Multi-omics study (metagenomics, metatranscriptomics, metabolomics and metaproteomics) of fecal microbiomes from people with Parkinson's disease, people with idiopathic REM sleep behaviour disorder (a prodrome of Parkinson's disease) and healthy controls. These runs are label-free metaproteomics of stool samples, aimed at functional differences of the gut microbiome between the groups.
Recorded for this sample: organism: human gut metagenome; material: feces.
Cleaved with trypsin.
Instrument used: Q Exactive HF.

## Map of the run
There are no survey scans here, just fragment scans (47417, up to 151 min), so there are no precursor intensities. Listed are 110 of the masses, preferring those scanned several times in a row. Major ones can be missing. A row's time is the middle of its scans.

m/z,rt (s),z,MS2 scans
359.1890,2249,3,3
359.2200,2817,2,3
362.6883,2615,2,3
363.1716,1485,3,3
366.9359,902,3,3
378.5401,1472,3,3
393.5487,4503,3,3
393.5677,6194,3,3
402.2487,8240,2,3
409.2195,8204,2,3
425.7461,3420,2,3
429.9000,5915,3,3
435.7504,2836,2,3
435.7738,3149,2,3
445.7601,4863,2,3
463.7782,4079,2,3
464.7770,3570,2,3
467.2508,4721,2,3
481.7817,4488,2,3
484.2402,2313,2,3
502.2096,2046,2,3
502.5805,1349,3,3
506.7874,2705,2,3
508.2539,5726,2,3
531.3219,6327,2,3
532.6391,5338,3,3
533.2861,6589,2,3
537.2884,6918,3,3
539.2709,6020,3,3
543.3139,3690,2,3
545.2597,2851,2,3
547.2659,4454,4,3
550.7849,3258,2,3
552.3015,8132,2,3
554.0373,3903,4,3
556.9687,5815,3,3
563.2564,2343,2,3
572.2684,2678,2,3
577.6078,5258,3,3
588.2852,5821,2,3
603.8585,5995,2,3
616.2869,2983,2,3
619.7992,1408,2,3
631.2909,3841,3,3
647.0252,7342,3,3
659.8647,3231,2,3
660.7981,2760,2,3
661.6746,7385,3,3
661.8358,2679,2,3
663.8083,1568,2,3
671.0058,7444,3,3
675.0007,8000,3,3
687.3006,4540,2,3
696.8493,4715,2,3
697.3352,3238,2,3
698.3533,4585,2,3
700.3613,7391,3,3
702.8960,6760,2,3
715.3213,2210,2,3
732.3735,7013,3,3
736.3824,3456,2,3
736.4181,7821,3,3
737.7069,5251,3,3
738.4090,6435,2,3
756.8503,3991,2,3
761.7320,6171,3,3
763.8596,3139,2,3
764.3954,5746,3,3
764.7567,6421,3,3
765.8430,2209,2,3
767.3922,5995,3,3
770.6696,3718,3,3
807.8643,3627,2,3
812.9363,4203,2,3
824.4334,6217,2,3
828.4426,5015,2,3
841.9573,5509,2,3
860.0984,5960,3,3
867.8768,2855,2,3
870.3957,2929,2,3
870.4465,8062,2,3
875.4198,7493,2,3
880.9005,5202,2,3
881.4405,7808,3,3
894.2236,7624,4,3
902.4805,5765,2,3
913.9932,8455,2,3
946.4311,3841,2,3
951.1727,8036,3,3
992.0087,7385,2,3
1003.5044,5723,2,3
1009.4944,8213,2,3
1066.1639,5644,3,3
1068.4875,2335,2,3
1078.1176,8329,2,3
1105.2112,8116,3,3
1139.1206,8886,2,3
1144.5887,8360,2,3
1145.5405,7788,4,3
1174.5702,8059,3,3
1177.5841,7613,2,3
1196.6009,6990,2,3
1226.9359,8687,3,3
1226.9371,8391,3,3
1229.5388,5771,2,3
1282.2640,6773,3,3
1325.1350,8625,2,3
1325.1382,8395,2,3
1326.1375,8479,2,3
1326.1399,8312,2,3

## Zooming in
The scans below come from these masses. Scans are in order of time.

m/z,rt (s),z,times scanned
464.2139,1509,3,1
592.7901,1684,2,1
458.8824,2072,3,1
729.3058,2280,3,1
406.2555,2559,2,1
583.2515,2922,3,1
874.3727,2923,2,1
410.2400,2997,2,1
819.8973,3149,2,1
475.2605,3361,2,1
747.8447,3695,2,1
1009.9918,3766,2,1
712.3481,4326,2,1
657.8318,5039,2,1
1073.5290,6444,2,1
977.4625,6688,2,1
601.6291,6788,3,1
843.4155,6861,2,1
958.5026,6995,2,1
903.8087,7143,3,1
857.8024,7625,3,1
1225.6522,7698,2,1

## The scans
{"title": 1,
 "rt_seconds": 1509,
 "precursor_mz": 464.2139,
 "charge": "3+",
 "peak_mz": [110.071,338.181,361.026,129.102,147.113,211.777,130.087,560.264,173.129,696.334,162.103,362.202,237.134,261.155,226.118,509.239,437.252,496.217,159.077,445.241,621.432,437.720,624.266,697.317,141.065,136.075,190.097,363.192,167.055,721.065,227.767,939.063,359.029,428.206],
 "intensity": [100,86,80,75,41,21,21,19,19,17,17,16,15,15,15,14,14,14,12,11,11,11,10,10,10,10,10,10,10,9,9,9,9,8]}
Labelled peaks: y1 at 147.113, y2 at 261.155, y3 at 362.202, y4 at 509.239, y5 at 624.266, b3 at 338.181, b4 at 437.252, b7 at 696.334, y1-18 at 129.102, y1-17 at 130.087, y4-64 at 445.241, y5-64 at 560.264, a2 at 173.129, internal-HV at 237.134, imm. H at 110.071
Shortlist:
1. SLHVGSDADM[+15.9949]TNK | 99%

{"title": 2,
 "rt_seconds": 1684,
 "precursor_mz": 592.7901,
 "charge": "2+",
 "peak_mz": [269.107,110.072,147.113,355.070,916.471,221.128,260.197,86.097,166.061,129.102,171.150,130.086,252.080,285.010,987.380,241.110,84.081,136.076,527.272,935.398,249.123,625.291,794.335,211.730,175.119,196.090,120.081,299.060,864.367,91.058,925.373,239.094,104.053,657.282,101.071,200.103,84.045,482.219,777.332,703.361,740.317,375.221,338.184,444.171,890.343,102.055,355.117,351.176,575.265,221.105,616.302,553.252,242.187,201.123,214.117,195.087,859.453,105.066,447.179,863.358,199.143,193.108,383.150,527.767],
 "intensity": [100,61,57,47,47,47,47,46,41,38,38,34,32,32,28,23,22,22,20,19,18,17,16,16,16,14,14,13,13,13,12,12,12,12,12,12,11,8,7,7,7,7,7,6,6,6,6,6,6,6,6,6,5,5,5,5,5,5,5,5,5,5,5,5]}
Labelled peaks: y1 at 147.113, y2 at 260.197, y3 at 375.221, y6 at 703.361, y8 at 859.453, y9 at 916.471, y10^2+ at 527.272, b2 at 269.107, b4 at 383.150, b5 at 482.219, b6 at 553.252, b9 at 925.373, y1-18 at 129.102, y1-17 at 130.086, y2-18 at 242.187, a2 at 241.110, internal-HG at 195.087, internal-AQ at 200.103, internal-GGV at 214.117, internal-HGGV at 351.176, internal-AQED at 444.171, imm. E-18 at 84.045, imm. K-17 at 84.081, imm. L/I at 86.097, imm. Q at 101.071, imm. E at 102.055, imm. M at 104.053, imm. H at 110.072
Shortlist:
1. MHGGVAQEDIK | 99%

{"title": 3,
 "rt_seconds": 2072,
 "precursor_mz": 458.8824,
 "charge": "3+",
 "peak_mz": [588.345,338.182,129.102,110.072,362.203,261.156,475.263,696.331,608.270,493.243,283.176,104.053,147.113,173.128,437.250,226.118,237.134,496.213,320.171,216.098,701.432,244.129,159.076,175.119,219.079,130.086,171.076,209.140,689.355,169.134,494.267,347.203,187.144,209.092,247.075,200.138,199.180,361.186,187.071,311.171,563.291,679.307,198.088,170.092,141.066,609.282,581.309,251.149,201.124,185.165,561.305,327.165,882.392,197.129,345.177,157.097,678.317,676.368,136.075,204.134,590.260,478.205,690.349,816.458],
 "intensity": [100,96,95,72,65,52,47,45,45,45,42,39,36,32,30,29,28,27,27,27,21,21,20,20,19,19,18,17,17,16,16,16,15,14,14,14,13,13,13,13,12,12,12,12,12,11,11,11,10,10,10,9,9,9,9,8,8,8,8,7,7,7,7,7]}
Relative to scan 1, the neutral mass is about 15.99 Da lighter. Recurring here: that scan's b3, b4, b7, y1, y2 and y3. Moved by the same mass: scan 1's y4 to 493.243, y5 to 608.270.
Labelled peaks: y1 at 147.113, y2 at 261.156, y3 at 362.203, y4 at 493.243, y5 at 608.270, y6 at 679.307, b2 at 201.124, b3 at 338.182, b4 at 437.250, b5 at 494.267, b6 at 581.309, b7 at 696.331, b9 at 882.392, y1-18 at 129.102, y1-17 at 130.086, y2-17 at 244.129, y3-17 at 345.177, y5-18 at 590.260, b3-18 at 320.171, b6-18 at 563.291, b7-18 at 678.317, a2 at 173.128, internal-VG at 157.097, internal-DA-28 at 159.076, internal-DA at 187.071, internal-TN-18 at 198.088, internal-HV-28 at 209.140, internal-TN at 216.098, internal-DM-28 at 219.079, internal-HV at 237.134, internal-DM at 247.075, internal-LH at 251.149, imm. M at 104.053, imm. H at 110.072
Shortlist:
1. SLHVGSDADMTNK | 99%

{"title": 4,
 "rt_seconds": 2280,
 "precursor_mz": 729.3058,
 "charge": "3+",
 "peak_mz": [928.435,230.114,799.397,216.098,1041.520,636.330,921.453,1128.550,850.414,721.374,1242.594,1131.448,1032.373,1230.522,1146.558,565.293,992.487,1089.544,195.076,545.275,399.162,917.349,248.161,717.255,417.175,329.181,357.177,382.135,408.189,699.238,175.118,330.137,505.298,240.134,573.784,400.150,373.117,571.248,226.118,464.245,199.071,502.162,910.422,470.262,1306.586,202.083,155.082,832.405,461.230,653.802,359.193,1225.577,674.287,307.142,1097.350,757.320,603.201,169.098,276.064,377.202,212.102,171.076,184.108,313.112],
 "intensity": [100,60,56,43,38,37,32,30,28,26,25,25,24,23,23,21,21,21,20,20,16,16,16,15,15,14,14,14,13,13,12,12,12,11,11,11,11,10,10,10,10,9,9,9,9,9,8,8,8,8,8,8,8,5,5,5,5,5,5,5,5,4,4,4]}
Labelled peaks: y2 at 248.161, y3 at 377.202, y4 at 505.298, y6 at 721.374, y7 at 850.414, y8 at 921.453, y8^2+ at 461.230, y9 at 992.487, y10 at 1089.544, y10^2+ at 545.275, y11 at 1146.558, y11^2+ at 573.784, y12 at 1306.586, y12^2+ at 653.802, b2 at 212.102, b6 at 717.255, b9 at 1097.350, y3-18 at 359.193, y7-18 at 832.405, y11-18 at 1128.550, b2-17 at 195.076, b6-18 at 699.238, a2 at 184.108, internal-GPA at 226.118, internal-PAA at 240.134, internal-PC[+57.0215]D at 373.117, internal-PC[+57.0215]DE at 502.162
Shortlist:
1. NPC[+57.0215]DETYC[+57.0215]GPAAESEKETK | 99%

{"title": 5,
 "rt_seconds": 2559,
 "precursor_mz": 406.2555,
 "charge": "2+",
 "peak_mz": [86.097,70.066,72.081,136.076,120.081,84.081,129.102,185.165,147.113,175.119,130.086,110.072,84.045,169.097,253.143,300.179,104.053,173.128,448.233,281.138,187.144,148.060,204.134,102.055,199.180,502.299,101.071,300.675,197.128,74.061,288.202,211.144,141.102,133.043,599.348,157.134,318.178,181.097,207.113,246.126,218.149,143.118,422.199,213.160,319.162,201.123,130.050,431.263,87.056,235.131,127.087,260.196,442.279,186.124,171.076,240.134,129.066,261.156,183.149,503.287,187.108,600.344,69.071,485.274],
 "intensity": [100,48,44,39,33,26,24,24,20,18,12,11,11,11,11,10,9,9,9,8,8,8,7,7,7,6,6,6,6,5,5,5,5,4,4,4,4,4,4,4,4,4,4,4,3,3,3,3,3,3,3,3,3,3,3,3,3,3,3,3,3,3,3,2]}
Labelled peaks: y1 at 147.113, y2 at 204.134, y3 at 318.178, y4 at 431.263, y5 at 502.299, y6 at 599.348, y6^2+ at 300.179, b2 at 213.160, y1-18 at 129.102, y1-17 at 130.086, y2-18 at 186.124, y2-17 at 187.108, y5-17 at 485.274, a2 at 185.165, internal-PA-28 at 141.102, internal-PA at 169.097, internal-LP-28 at 183.149, internal-LP at 211.144, imm. P at 70.066, imm. V at 72.081, imm. K-17 at 84.081, imm. L/I at 86.097, imm. N at 87.056
Shortlist:
1. VLPALNGK | 90%

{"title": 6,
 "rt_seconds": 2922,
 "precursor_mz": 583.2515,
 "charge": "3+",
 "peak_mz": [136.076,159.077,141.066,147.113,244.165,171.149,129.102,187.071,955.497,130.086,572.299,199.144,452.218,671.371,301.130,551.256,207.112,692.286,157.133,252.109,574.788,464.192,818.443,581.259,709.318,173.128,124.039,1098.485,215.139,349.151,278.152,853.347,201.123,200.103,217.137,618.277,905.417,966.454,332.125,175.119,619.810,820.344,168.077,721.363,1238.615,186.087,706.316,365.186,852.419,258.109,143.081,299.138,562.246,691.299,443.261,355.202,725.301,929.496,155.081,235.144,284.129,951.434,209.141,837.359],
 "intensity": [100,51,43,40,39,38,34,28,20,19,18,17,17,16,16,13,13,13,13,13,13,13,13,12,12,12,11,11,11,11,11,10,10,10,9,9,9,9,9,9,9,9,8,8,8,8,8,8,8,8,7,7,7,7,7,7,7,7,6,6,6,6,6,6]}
Labelled peaks: y1 at 147.113, y2 at 278.152, y3 at 365.186, y4 at 452.218, y5 at 581.259, y6 at 709.318, y9 at 1098.485, y10^2+ at 618.277, b2 at 187.071, b11^2+ at 692.286, y1-18 at 129.102, y1-17 at 130.086, y7-17 at 820.344, b3-18 at 332.125, a2 at 159.077, internal-YYH at 464.192, imm. Y at 136.076
Shortlist:
1. GEYYHNFQQESSMK | 99%

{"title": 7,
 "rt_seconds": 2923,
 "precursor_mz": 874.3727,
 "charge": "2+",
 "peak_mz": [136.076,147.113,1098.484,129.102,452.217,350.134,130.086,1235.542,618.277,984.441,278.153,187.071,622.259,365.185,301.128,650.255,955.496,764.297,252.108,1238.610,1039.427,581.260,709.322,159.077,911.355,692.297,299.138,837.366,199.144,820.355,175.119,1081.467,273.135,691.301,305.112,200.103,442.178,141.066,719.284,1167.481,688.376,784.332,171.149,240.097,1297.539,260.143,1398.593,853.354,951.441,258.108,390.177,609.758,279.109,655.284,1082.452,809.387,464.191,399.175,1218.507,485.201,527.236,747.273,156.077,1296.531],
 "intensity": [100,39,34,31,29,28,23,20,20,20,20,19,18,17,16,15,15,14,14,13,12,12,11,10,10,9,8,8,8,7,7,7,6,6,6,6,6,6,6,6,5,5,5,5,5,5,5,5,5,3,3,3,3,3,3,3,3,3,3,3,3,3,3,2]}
The same neutral mass as scan 6, in a different charge state and at about the same time. The peaks in common include scan 6's y1, y2, y3, y4, y5, y6, y9 and y10^2+.
Labelled peaks: y1 at 147.113, y2 at 278.153, y3 at 365.185, y4 at 452.217, y5 at 581.260, y6 at 709.322, y7 at 837.366, y8 at 984.441, y9 at 1098.484, y10 at 1235.542, y10^2+ at 618.277, y11 at 1398.593, b2 at 187.071, b3 at 350.134, b5 at 650.255, b6 at 764.297, b7 at 911.355, b8 at 1039.427, b9 at 1167.481, b10 at 1296.531, y1-18 at 129.102, y1-17 at 130.086, y2-18 at 260.143, y6-18 at 691.301, y7-17 at 820.355, y9-17 at 1081.467, y10-17 at 1218.507, y10-17^2+ at 609.758, b6-17 at 747.273, a2 at 159.077, a5 at 622.259, internal-QE-18 at 240.097, internal-HN at 252.108, internal-QE at 258.108, internal-YH-28 at 273.135, internal-YH at 301.128, internal-NFQ at 390.177, internal-HNF at 399.175, internal-YYH at 464.191, internal-HNFQ at 527.236, imm. Y at 136.076
Shortlist:
1. GEYYHNFQQESSMK | 99%

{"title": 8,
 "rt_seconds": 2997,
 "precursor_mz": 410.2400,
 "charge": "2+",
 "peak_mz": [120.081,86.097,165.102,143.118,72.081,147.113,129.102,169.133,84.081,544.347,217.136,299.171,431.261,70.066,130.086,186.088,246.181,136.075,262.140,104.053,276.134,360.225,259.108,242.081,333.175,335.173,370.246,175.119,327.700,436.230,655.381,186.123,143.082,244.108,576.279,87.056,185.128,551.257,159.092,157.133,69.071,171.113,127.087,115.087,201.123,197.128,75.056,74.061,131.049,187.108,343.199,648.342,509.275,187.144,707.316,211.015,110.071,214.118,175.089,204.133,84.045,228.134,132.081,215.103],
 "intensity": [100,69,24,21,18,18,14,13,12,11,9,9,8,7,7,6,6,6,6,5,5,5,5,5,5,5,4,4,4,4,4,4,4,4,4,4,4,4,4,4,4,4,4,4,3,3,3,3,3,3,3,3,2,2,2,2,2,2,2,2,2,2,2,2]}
Labelled peaks: y1 at 147.113, y2 at 246.181, y3 at 360.225, y4 at 431.261, y5 at 544.347, b2 at 276.134, y1-18 at 129.102, y1-17 at 130.086, y3-17 at 343.199, y6-17 at 655.381, b2-17 at 259.108, internal-LA-28 at 157.133, internal-LA at 185.128, internal-AN at 186.088, internal-NV-28 at 186.123, internal-NV at 214.118, internal-LAN at 299.171, imm. V at 72.081, imm. Q-17 at 84.045, imm. K-17 at 84.081, imm. L/I at 86.097, imm. N at 87.056, imm. F at 120.081
Shortlist:
1. FQLANVK | 85%
2. something unlisted | 15%

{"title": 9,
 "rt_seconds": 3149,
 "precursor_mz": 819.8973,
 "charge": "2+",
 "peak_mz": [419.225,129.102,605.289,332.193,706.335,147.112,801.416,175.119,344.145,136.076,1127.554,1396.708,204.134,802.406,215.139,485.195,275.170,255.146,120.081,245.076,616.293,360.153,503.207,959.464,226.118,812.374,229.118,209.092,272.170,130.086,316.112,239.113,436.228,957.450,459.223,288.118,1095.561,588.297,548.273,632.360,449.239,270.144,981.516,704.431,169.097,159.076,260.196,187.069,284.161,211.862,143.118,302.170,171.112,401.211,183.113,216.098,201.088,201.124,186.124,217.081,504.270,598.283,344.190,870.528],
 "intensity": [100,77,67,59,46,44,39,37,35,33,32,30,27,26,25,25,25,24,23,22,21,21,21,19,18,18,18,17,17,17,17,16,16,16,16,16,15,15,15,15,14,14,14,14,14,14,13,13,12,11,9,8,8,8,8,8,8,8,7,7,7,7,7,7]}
Labelled peaks: y1 at 147.112, y2 at 260.196, y4 at 504.270, y5 at 632.360, y8 at 981.516, y9 at 1095.561, b2 at 229.118, b3 at 344.145, y1-18 at 129.102, y1-17 at 130.086, a2 at 201.124, imm. Y at 136.076
Shortlist:
1. LDDAENYSVKDEIK | 99%

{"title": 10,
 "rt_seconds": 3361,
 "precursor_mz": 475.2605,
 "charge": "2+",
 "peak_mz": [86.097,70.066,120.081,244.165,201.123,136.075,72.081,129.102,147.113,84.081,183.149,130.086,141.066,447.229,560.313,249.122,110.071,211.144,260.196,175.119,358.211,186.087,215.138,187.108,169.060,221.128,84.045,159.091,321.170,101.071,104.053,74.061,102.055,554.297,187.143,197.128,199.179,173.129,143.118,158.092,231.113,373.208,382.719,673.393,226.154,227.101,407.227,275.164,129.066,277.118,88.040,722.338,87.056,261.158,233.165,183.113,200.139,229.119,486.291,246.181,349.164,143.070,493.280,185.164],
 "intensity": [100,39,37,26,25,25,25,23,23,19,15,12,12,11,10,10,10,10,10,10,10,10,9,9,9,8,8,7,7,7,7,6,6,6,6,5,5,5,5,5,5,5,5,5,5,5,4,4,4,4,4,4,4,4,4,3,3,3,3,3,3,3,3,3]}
Labelled peaks: y1 at 147.113, y2 at 244.165, y3 at 407.227, y4 at 554.297, y6^2+ at 382.719, b2 at 186.087, y1-18 at 129.102, y1-17 at 130.086, y2-18 at 226.154, b2-17 at 169.060, a2 at 158.092, internal-PI-28 at 183.149, internal-PI at 211.144, internal-IF-28 at 233.165, internal-IF at 261.158, internal-PIF at 358.211, imm. P at 70.066, imm. K-17 at 84.081, imm. L/I at 86.097, imm. N at 87.056, imm. F at 120.081, imm. Y at 136.075
Shortlist:
1. ANPIFYPK | 80%
2. something unlisted | 20%

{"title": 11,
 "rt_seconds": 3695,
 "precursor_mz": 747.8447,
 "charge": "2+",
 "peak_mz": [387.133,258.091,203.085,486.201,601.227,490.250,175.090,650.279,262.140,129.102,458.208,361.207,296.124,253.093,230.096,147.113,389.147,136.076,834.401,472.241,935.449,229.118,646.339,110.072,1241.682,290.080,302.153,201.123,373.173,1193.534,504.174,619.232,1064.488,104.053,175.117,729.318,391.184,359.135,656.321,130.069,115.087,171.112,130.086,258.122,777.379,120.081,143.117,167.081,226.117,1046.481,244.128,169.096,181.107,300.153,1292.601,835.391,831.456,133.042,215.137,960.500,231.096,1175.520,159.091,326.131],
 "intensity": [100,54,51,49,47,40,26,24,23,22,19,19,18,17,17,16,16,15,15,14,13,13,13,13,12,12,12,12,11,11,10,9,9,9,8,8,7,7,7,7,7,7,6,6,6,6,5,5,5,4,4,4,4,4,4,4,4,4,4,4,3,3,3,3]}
Labelled peaks: y1 at 147.113, y2 at 262.140, y3 at 391.184, y4 at 490.250, y6 at 646.339, y7 at 777.379, y8 at 834.401, y9 at 935.449, y10 at 1064.488, y11 at 1193.534, y12 at 1292.601, b2 at 203.085, b3 at 302.153, y1-18 at 129.102, y1-17 at 130.086, y2-18 at 244.128, y3-18 at 373.173, y4-18 at 472.241, y10-18 at 1046.481, y11-18 at 1175.520, a2 at 175.090, internal-AVE at 300.153, imm. M at 104.053
Shortlist:
1. MAVEETGMGVVEDK | 99%

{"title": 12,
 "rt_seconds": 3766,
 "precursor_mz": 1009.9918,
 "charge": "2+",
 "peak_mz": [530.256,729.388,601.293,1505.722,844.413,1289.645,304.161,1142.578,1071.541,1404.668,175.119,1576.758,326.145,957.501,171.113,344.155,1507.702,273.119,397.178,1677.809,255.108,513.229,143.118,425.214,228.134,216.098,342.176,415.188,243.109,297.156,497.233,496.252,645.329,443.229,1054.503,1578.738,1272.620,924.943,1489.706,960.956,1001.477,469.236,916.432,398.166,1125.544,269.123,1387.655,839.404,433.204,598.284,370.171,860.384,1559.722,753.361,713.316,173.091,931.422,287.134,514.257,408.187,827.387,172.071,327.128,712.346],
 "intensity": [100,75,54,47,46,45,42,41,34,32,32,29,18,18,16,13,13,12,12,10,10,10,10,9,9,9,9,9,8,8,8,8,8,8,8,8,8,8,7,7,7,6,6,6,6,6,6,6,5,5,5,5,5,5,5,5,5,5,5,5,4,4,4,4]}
Labelled peaks: y1 at 175.119, y2 at 304.161, y3 at 433.204, y4 at 530.256, y5 at 601.293, y6 at 729.388, y7 at 844.413, y8 at 957.501, y9 at 1071.541, y10 at 1142.578, y11 at 1289.645, y11^2+ at 645.329, y12 at 1404.668, y13 at 1505.722, y13^2+ at 753.361, y14 at 1576.758, y15 at 1677.809, y15^2+ at 839.404, y17^2+ at 924.943, b2 at 171.113, b3 at 228.134, b4 at 342.176, b5 at 443.229, b6 at 514.257, y2-17 at 287.134, y3-18 at 415.188, y4-17 at 513.229, y7-17 at 827.387, y9-17 at 1054.503, y10-17 at 1125.544, y11-17 at 1272.620, y12-17 at 1387.655, y14-17 at 1559.722, y17-17^2+ at 916.432, b5-18 at 425.214, b6-18 at 496.252, b6-17 at 497.233, b7-17 at 598.284, b8-17 at 713.316, b9-17 at 860.384, b10-17 at 931.422, a2 at 143.118, prec-17^2+ at 1001.477, internal-GN at 172.071, internal-TA at 173.091, internal-NT at 216.098, internal-AGN at 243.109, internal-GNT-18 at 255.108, internal-GNT at 273.119, internal-AGNT at 344.155
Shortlist:
1. VAGNTATDFANIDKAPEER | 99%

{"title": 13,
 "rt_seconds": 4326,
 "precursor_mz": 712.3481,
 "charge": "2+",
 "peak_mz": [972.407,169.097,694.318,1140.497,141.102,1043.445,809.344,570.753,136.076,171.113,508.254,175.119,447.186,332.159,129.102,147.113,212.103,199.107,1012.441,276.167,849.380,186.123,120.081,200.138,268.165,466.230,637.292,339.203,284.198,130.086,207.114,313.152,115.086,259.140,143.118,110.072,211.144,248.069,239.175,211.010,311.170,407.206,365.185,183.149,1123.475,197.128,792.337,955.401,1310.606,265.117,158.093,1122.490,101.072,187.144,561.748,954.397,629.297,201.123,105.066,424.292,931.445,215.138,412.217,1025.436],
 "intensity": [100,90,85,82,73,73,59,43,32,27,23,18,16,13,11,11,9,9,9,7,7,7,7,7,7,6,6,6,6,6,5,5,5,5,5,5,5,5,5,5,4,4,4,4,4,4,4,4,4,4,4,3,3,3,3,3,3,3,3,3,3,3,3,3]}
Labelled peaks: y1 at 175.119, y2 at 276.167, y3 at 407.206, y4 at 508.254, y5 at 637.292, y6 at 694.318, y7 at 809.344, y8 at 972.407, y9 at 1043.445, y10 at 1140.497, y10^2+ at 570.753, y12 at 1310.606, b2 at 171.113, b3 at 284.198, y1-17 at 158.093, y2-17 at 259.140, y8-18 at 954.397, y9-18 at 1025.436, y10-18 at 1122.490, y10-17 at 1123.475, y10-18^2+ at 561.748, a2 at 143.118, internal-PA-28 at 141.102, internal-PA at 169.097, internal-LP-28 at 183.149, internal-LP at 211.144, internal-GLP at 268.165, internal-PAY at 332.159, internal-GLPA at 339.203, internal-PAYD at 447.186, imm. Y at 136.076, y8-18 isotope at 955.401
Shortlist:
1. LGLPAYDGETMTR | 99%

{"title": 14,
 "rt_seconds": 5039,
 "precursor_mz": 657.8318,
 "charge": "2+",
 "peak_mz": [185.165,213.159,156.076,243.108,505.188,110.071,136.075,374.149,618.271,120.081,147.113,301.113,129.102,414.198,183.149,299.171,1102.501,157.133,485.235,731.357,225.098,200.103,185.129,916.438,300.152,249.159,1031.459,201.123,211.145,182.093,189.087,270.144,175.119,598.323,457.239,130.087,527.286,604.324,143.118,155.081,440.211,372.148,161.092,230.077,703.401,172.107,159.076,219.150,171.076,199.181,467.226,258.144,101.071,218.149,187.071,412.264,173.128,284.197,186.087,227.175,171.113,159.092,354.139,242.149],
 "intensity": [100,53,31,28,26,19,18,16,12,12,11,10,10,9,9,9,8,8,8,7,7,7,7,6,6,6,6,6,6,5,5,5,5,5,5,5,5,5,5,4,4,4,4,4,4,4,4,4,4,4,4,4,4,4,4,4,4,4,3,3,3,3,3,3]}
Labelled peaks: y1 at 156.076, y2 at 243.108, y3 at 374.149, y4 at 505.188, y5 at 618.271, y6 at 731.357, y9 at 916.438, y10 at 1031.459, y11 at 1102.501, b2 at 213.159, b3 at 284.197, y2-18 at 225.098, a2 at 185.165, internal-LA-28 at 157.133, internal-AD-28 at 159.076, internal-LA at 185.129, internal-GGA at 186.087, internal-AD at 187.071, internal-LI-28 at 199.181, internal-LI at 227.175, internal-DGG at 230.077, internal-GAL at 242.149, internal-GGAL at 299.171, internal-LAD at 300.152, internal-ADGG at 301.113, imm. H at 110.071
Shortlist:
1. VLADGGALIMMSH | 99%

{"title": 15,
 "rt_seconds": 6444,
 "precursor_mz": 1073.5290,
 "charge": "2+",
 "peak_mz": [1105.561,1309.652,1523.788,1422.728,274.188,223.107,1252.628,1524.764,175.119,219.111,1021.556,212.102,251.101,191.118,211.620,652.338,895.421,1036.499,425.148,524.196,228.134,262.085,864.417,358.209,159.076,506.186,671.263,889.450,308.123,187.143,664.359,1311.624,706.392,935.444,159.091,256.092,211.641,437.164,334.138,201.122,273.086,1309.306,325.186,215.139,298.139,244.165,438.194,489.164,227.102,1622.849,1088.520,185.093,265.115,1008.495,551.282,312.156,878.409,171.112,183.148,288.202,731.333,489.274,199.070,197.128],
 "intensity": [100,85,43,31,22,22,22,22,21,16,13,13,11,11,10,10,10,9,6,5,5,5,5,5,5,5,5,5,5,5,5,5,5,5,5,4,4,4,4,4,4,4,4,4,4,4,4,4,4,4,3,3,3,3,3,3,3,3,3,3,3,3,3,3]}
Labelled peaks: y1 at 175.119, y2 at 288.202, y4 at 489.274, y5 at 652.338, y7 at 895.421, y8 at 1008.495, y9 at 1105.561, y10 at 1252.628, y11 at 1309.652, y12 at 1422.728, y13 at 1523.788, y14 at 1622.849, b2 at 251.101, b3 at 308.123, b5 at 524.196, y3-17 at 358.209, y9-17 at 1088.520, b5-18 at 506.186, a2 at 223.107, internal-GT at 159.076, internal-LG at 171.112, internal-TL-28 at 187.143, internal-TL-18 at 197.128, internal-VT at 201.122, internal-TL at 215.139, internal-IN at 228.134, internal-PIN at 325.186, internal-YGTD at 437.164, internal-PINEYN at 731.333
Shortlist:
1. SYGTDVTLGFPINEYNSLR | 99%

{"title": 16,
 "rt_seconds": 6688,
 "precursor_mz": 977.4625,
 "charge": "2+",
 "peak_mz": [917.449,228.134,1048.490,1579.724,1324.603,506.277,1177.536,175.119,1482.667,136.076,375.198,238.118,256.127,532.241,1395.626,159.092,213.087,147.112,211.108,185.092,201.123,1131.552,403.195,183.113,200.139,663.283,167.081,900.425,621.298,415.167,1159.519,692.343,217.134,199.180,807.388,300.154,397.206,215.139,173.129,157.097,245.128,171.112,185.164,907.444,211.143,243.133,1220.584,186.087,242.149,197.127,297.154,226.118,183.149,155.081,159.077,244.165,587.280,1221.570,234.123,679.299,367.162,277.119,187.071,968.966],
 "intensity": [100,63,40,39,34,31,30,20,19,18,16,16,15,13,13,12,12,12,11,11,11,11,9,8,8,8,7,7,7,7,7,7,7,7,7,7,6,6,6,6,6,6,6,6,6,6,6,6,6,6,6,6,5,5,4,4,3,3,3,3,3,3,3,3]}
Labelled peaks: y1 at 175.119, y4 at 506.277, y5 at 621.298, y6 at 692.343, y8 at 917.449, y9 at 1048.490, y10 at 1177.536, y11 at 1324.603, y12 at 1395.626, y13 at 1482.667, y14 at 1579.724, b2 at 228.134, b3 at 375.198, y8-17 at 900.425, y10-18 at 1159.519, b2-17 at 211.108, a2 at 200.139, internal-PS-28 at 157.097, internal-SA at 159.077, internal-PS-18 at 167.081, internal-SL-28 at 173.129, internal-SL-18 at 183.113, internal-PS at 185.092, internal-AD at 187.071, internal-SL at 201.123, internal-FP-28 at 217.134, internal-PQ at 226.118, internal-PSA-18 at 238.118, internal-FP at 245.128, internal-PSA at 256.127, internal-FE at 277.119, internal-PQA at 297.154, internal-FPSA at 403.195, internal-PSAFE at 532.241, internal-PSAFEM at 663.283
Shortlist:
1. LNFPSAFEMPQADMSLR | 99%

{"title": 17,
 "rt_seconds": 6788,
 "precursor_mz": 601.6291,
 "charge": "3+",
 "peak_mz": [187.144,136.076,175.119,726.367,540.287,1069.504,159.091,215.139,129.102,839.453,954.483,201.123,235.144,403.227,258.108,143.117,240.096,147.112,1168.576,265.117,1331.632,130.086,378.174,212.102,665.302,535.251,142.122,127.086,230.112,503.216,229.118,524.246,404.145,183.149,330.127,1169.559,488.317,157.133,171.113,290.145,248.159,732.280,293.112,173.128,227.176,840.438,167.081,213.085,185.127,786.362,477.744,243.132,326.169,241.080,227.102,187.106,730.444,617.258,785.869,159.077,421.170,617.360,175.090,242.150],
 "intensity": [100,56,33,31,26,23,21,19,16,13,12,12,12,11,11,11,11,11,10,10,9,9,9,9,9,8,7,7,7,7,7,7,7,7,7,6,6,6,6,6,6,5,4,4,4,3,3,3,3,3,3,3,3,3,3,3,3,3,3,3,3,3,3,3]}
Labelled peaks: y1 at 175.119, y2 at 290.145, y3 at 403.227, y4 at 540.287, y5 at 726.367, y6 at 839.453, y7 at 954.483, y7^2+ at 477.744, y8 at 1069.504, y8^2+ at 535.251, y9 at 1168.576, y10 at 1331.632, b2 at 215.139, y12-18^2+ at 785.869, y12-17^2+ at 786.362, b3-17 at 326.169, a2 at 187.144, internal-DI-28 at 201.123, internal-DI at 229.118, internal-QE-28 at 230.112, internal-QE-18 at 240.096, internal-IQ at 242.150, internal-QE at 258.108, internal-EY-28 at 265.117, internal-EY at 293.112, internal-VDD at 330.127, internal-QEY at 421.170, imm. Y at 136.076, imm. W at 159.091
Shortlist:
1. TIQEYVDDIWHLDR | 99%

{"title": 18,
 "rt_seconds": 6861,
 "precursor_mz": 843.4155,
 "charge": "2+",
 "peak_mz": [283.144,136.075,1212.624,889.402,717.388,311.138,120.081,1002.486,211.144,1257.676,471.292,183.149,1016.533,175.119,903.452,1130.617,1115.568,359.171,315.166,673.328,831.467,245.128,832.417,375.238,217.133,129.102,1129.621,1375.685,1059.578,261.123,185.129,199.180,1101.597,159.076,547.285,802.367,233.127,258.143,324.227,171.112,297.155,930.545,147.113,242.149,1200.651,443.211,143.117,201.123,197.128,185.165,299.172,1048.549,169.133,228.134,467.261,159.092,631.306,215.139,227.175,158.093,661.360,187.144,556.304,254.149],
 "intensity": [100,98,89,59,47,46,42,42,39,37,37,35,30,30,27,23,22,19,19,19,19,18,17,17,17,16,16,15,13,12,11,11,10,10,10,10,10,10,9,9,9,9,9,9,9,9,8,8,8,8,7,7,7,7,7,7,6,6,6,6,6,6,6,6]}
Labelled peaks: y1 at 175.119, y5 at 673.328, y6 at 802.367, y7 at 889.402, y8 at 1002.486, y9 at 1115.568, y10 at 1212.624, y11 at 1375.685, b2 at 311.138, y1-17 at 158.093, a2 at 283.144, internal-PL-28 at 183.149, internal-LI-28 at 199.180, internal-IS at 201.123, internal-PL at 211.144, internal-LI at 227.175, internal-YP-28 at 233.127, internal-YP at 261.123, internal-PLI at 324.227, imm. F at 120.081, imm. Y at 136.075
Shortlist:
1. YFYPLISEFSTYR | 99%

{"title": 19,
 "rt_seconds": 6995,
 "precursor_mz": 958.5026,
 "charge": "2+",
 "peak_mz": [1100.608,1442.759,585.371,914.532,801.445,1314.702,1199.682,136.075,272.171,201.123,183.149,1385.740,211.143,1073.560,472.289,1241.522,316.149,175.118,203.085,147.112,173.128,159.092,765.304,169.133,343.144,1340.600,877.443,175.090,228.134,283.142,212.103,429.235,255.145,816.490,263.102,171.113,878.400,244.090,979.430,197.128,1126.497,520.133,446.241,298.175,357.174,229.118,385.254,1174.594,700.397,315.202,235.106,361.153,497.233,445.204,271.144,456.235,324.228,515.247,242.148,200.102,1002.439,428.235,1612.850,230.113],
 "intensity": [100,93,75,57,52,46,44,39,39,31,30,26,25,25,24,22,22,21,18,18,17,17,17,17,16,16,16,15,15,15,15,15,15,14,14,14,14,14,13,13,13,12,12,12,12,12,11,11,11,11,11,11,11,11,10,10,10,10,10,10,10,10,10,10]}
Labelled peaks: y1 at 175.118, y2 at 272.171, y3 at 385.254, y4 at 472.289, y5 at 585.371, y6 at 700.397, y7 at 801.445, y8 at 914.532, y9 at 1100.608, y10 at 1199.682, y11 at 1314.702, y12 at 1385.740, y13 at 1442.759, b2 at 203.085, b4 at 361.153, y2-17 at 255.145, b4-18 at 343.144, a2 at 175.090, internal-GL at 171.113, internal-IS-28 at 173.128, internal-LP-28 at 183.149, internal-IS at 201.123, internal-LP at 211.143, internal-ATG-18 at 212.103, internal-GLG at 228.134, internal-DI at 229.118, internal-ATG at 230.113, internal-LGA at 242.148, internal-GAD at 244.090, internal-SLP at 298.175, internal-DIS at 316.149, internal-LGAD at 357.174, internal-DISL at 429.235, imm. W at 159.092
Shortlist:
1. MATGLGADVWITDISLPR | 99%

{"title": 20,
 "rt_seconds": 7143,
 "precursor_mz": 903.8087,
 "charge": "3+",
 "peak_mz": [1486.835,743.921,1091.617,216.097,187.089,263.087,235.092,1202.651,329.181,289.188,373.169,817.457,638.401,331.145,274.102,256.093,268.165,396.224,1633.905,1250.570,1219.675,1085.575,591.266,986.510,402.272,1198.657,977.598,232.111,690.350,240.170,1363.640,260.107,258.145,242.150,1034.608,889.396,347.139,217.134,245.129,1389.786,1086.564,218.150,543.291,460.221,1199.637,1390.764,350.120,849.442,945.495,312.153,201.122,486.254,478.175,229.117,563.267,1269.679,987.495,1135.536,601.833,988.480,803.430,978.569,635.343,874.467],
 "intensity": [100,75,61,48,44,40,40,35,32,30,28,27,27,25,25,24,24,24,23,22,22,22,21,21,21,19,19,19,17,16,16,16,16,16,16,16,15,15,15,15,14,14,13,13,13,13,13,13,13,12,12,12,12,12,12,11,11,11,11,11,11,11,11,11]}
Labelled peaks: y2 at 218.150, y3 at 289.188, y4 at 402.272, y6 at 638.401, y10 at 1034.608, y11 at 1091.617, y12 at 1219.675, y14 at 1389.786, y15 at 1486.835, y15^2+ at 743.921, y16 at 1633.905, y16^2+ at 817.457, b2 at 263.087, b3 at 350.120, b4 at 478.175, b5 at 591.266, y2-17 at 201.122, y12-17 at 1202.651, y12-17^2+ at 601.833, a2 at 235.092, a5 at 563.267, internal-SQ at 216.097, internal-FP-28 at 217.134, internal-LD at 229.117, internal-QL at 242.150, internal-FP at 245.129, internal-DSA-18 at 256.093, internal-SAV at 258.145, internal-PGI at 268.165, internal-DSA at 274.102, internal-SQL at 329.181, internal-MSQ at 347.139, internal-DSAV at 373.169, internal-PGIQ at 396.224, internal-MSQL at 460.221
Shortlist:
1. MMSQLLDSAVFPGIQGGPLEHVIAAK | 99%

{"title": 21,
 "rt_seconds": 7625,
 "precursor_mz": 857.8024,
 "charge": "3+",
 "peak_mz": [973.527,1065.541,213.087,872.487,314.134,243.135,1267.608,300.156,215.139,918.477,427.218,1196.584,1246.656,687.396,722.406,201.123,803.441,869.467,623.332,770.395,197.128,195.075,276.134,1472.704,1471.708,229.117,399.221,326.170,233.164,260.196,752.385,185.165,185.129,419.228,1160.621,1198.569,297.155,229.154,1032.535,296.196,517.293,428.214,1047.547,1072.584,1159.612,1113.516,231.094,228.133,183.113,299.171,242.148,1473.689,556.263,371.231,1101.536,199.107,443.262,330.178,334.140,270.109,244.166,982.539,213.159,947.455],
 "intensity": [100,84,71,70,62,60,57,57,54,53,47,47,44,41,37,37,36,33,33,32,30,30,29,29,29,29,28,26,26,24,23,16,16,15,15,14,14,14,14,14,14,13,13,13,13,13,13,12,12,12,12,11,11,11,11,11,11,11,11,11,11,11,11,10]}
Labelled peaks: y2 at 260.196, y4 at 517.293, y6 at 687.396, y8 at 872.487, y9 at 973.527, y10 at 1072.584, y11 at 1159.612, y12 at 1246.656, y15^2+ at 803.441, b2 at 231.094, b7 at 770.395, y3-18 at 371.231, y7-18^2+ at 399.221, b2-18 at 213.087, b3-18 at 326.170, b7-18 at 752.385, b10-18 at 1047.547, internal-PVV at 296.196, internal-QGI at 299.171, internal-PTD at 314.134, internal-LPTD at 427.218, internal-GIQE at 428.214, internal-PVVF at 443.262, internal-PTDLPV at 623.332, y11 isotope at 1160.621
Shortlist:
1. ETLPTDLPVVFISSVTGQGIQELK | 90%

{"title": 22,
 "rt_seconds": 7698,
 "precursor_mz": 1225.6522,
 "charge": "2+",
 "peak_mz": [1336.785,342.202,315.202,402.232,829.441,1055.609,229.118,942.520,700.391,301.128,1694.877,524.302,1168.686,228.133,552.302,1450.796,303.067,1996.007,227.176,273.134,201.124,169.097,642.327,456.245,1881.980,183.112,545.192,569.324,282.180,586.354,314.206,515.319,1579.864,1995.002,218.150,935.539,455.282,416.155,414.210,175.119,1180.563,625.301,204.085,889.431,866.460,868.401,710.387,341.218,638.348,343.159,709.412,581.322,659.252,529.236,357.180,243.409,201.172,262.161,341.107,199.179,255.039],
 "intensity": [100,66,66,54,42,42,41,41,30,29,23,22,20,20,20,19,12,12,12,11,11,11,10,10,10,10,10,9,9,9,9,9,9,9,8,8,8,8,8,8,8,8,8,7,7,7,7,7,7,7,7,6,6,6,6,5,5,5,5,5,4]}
Labelled peaks: y2 at 218.150, y3 at 315.202, y4 at 402.232, y5 at 515.319, y6 at 586.354, y7 at 700.391, y8 at 829.441, y9 at 942.520, y10 at 1055.609, y11 at 1168.686, y13 at 1336.785, y15 at 1579.864, y16 at 1694.877, y18 at 1995.002, b2 at 229.118, b3 at 342.202, b4 at 455.282, b5 at 569.324, b5-17 at 552.302, a2 at 201.124, a3 at 314.206, internal-PA at 169.097, internal-II-28 at 199.179, internal-II at 227.176, internal-IN at 228.133, internal-NW-28 at 273.134, internal-PAI at 282.180, internal-NW at 301.128, internal-IIN at 341.218, internal-INW at 414.210, internal-NWD at 416.155, internal-DIIN at 456.245, internal-INWD at 529.236, y18 isotope at 1996.007
Shortlist:
1. IDIINWDENPAILIENALSPAK as its M+1 isotope | 99%

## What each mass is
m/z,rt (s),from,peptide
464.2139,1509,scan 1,SLHVGSDADM[+15.9949]TNK
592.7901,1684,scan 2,MHGGVAQEDIK
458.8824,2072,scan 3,SLHVGSDADMTNK
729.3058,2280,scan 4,NPC[+57.0215]DETYC[+57.0215]GPAAESEKETK
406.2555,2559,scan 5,VLPALNGK
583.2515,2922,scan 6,GEYYHNFQQESSMK
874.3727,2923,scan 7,GEYYHNFQQESSMK
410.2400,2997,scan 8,FQLANVK
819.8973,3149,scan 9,LDDAENYSVKDEIK
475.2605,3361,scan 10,ANPIFYPK (uncertain)
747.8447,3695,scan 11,MAVEETGMGVVEDK
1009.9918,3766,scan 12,VAGNTATDFANIDKAPEER
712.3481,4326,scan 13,LGLPAYDGETMTR
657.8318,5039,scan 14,VLADGGALIMMSH
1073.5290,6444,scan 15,SYGTDVTLGFPINEYNSLR
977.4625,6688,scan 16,LNFPSAFEMPQADMSLR
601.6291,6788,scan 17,TIQEYVDDIWHLDR
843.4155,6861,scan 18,YFYPLISEFSTYR
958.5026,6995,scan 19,MATGLGADVWITDISLPR
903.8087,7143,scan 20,MMSQLLDSAVFPGIQGGPLEHVIAAK
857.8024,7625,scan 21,ETLPTDLPVVFISSVTGQGIQELK
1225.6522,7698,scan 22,IDIINWDENPAILIENALSPAK as its M+1 isotope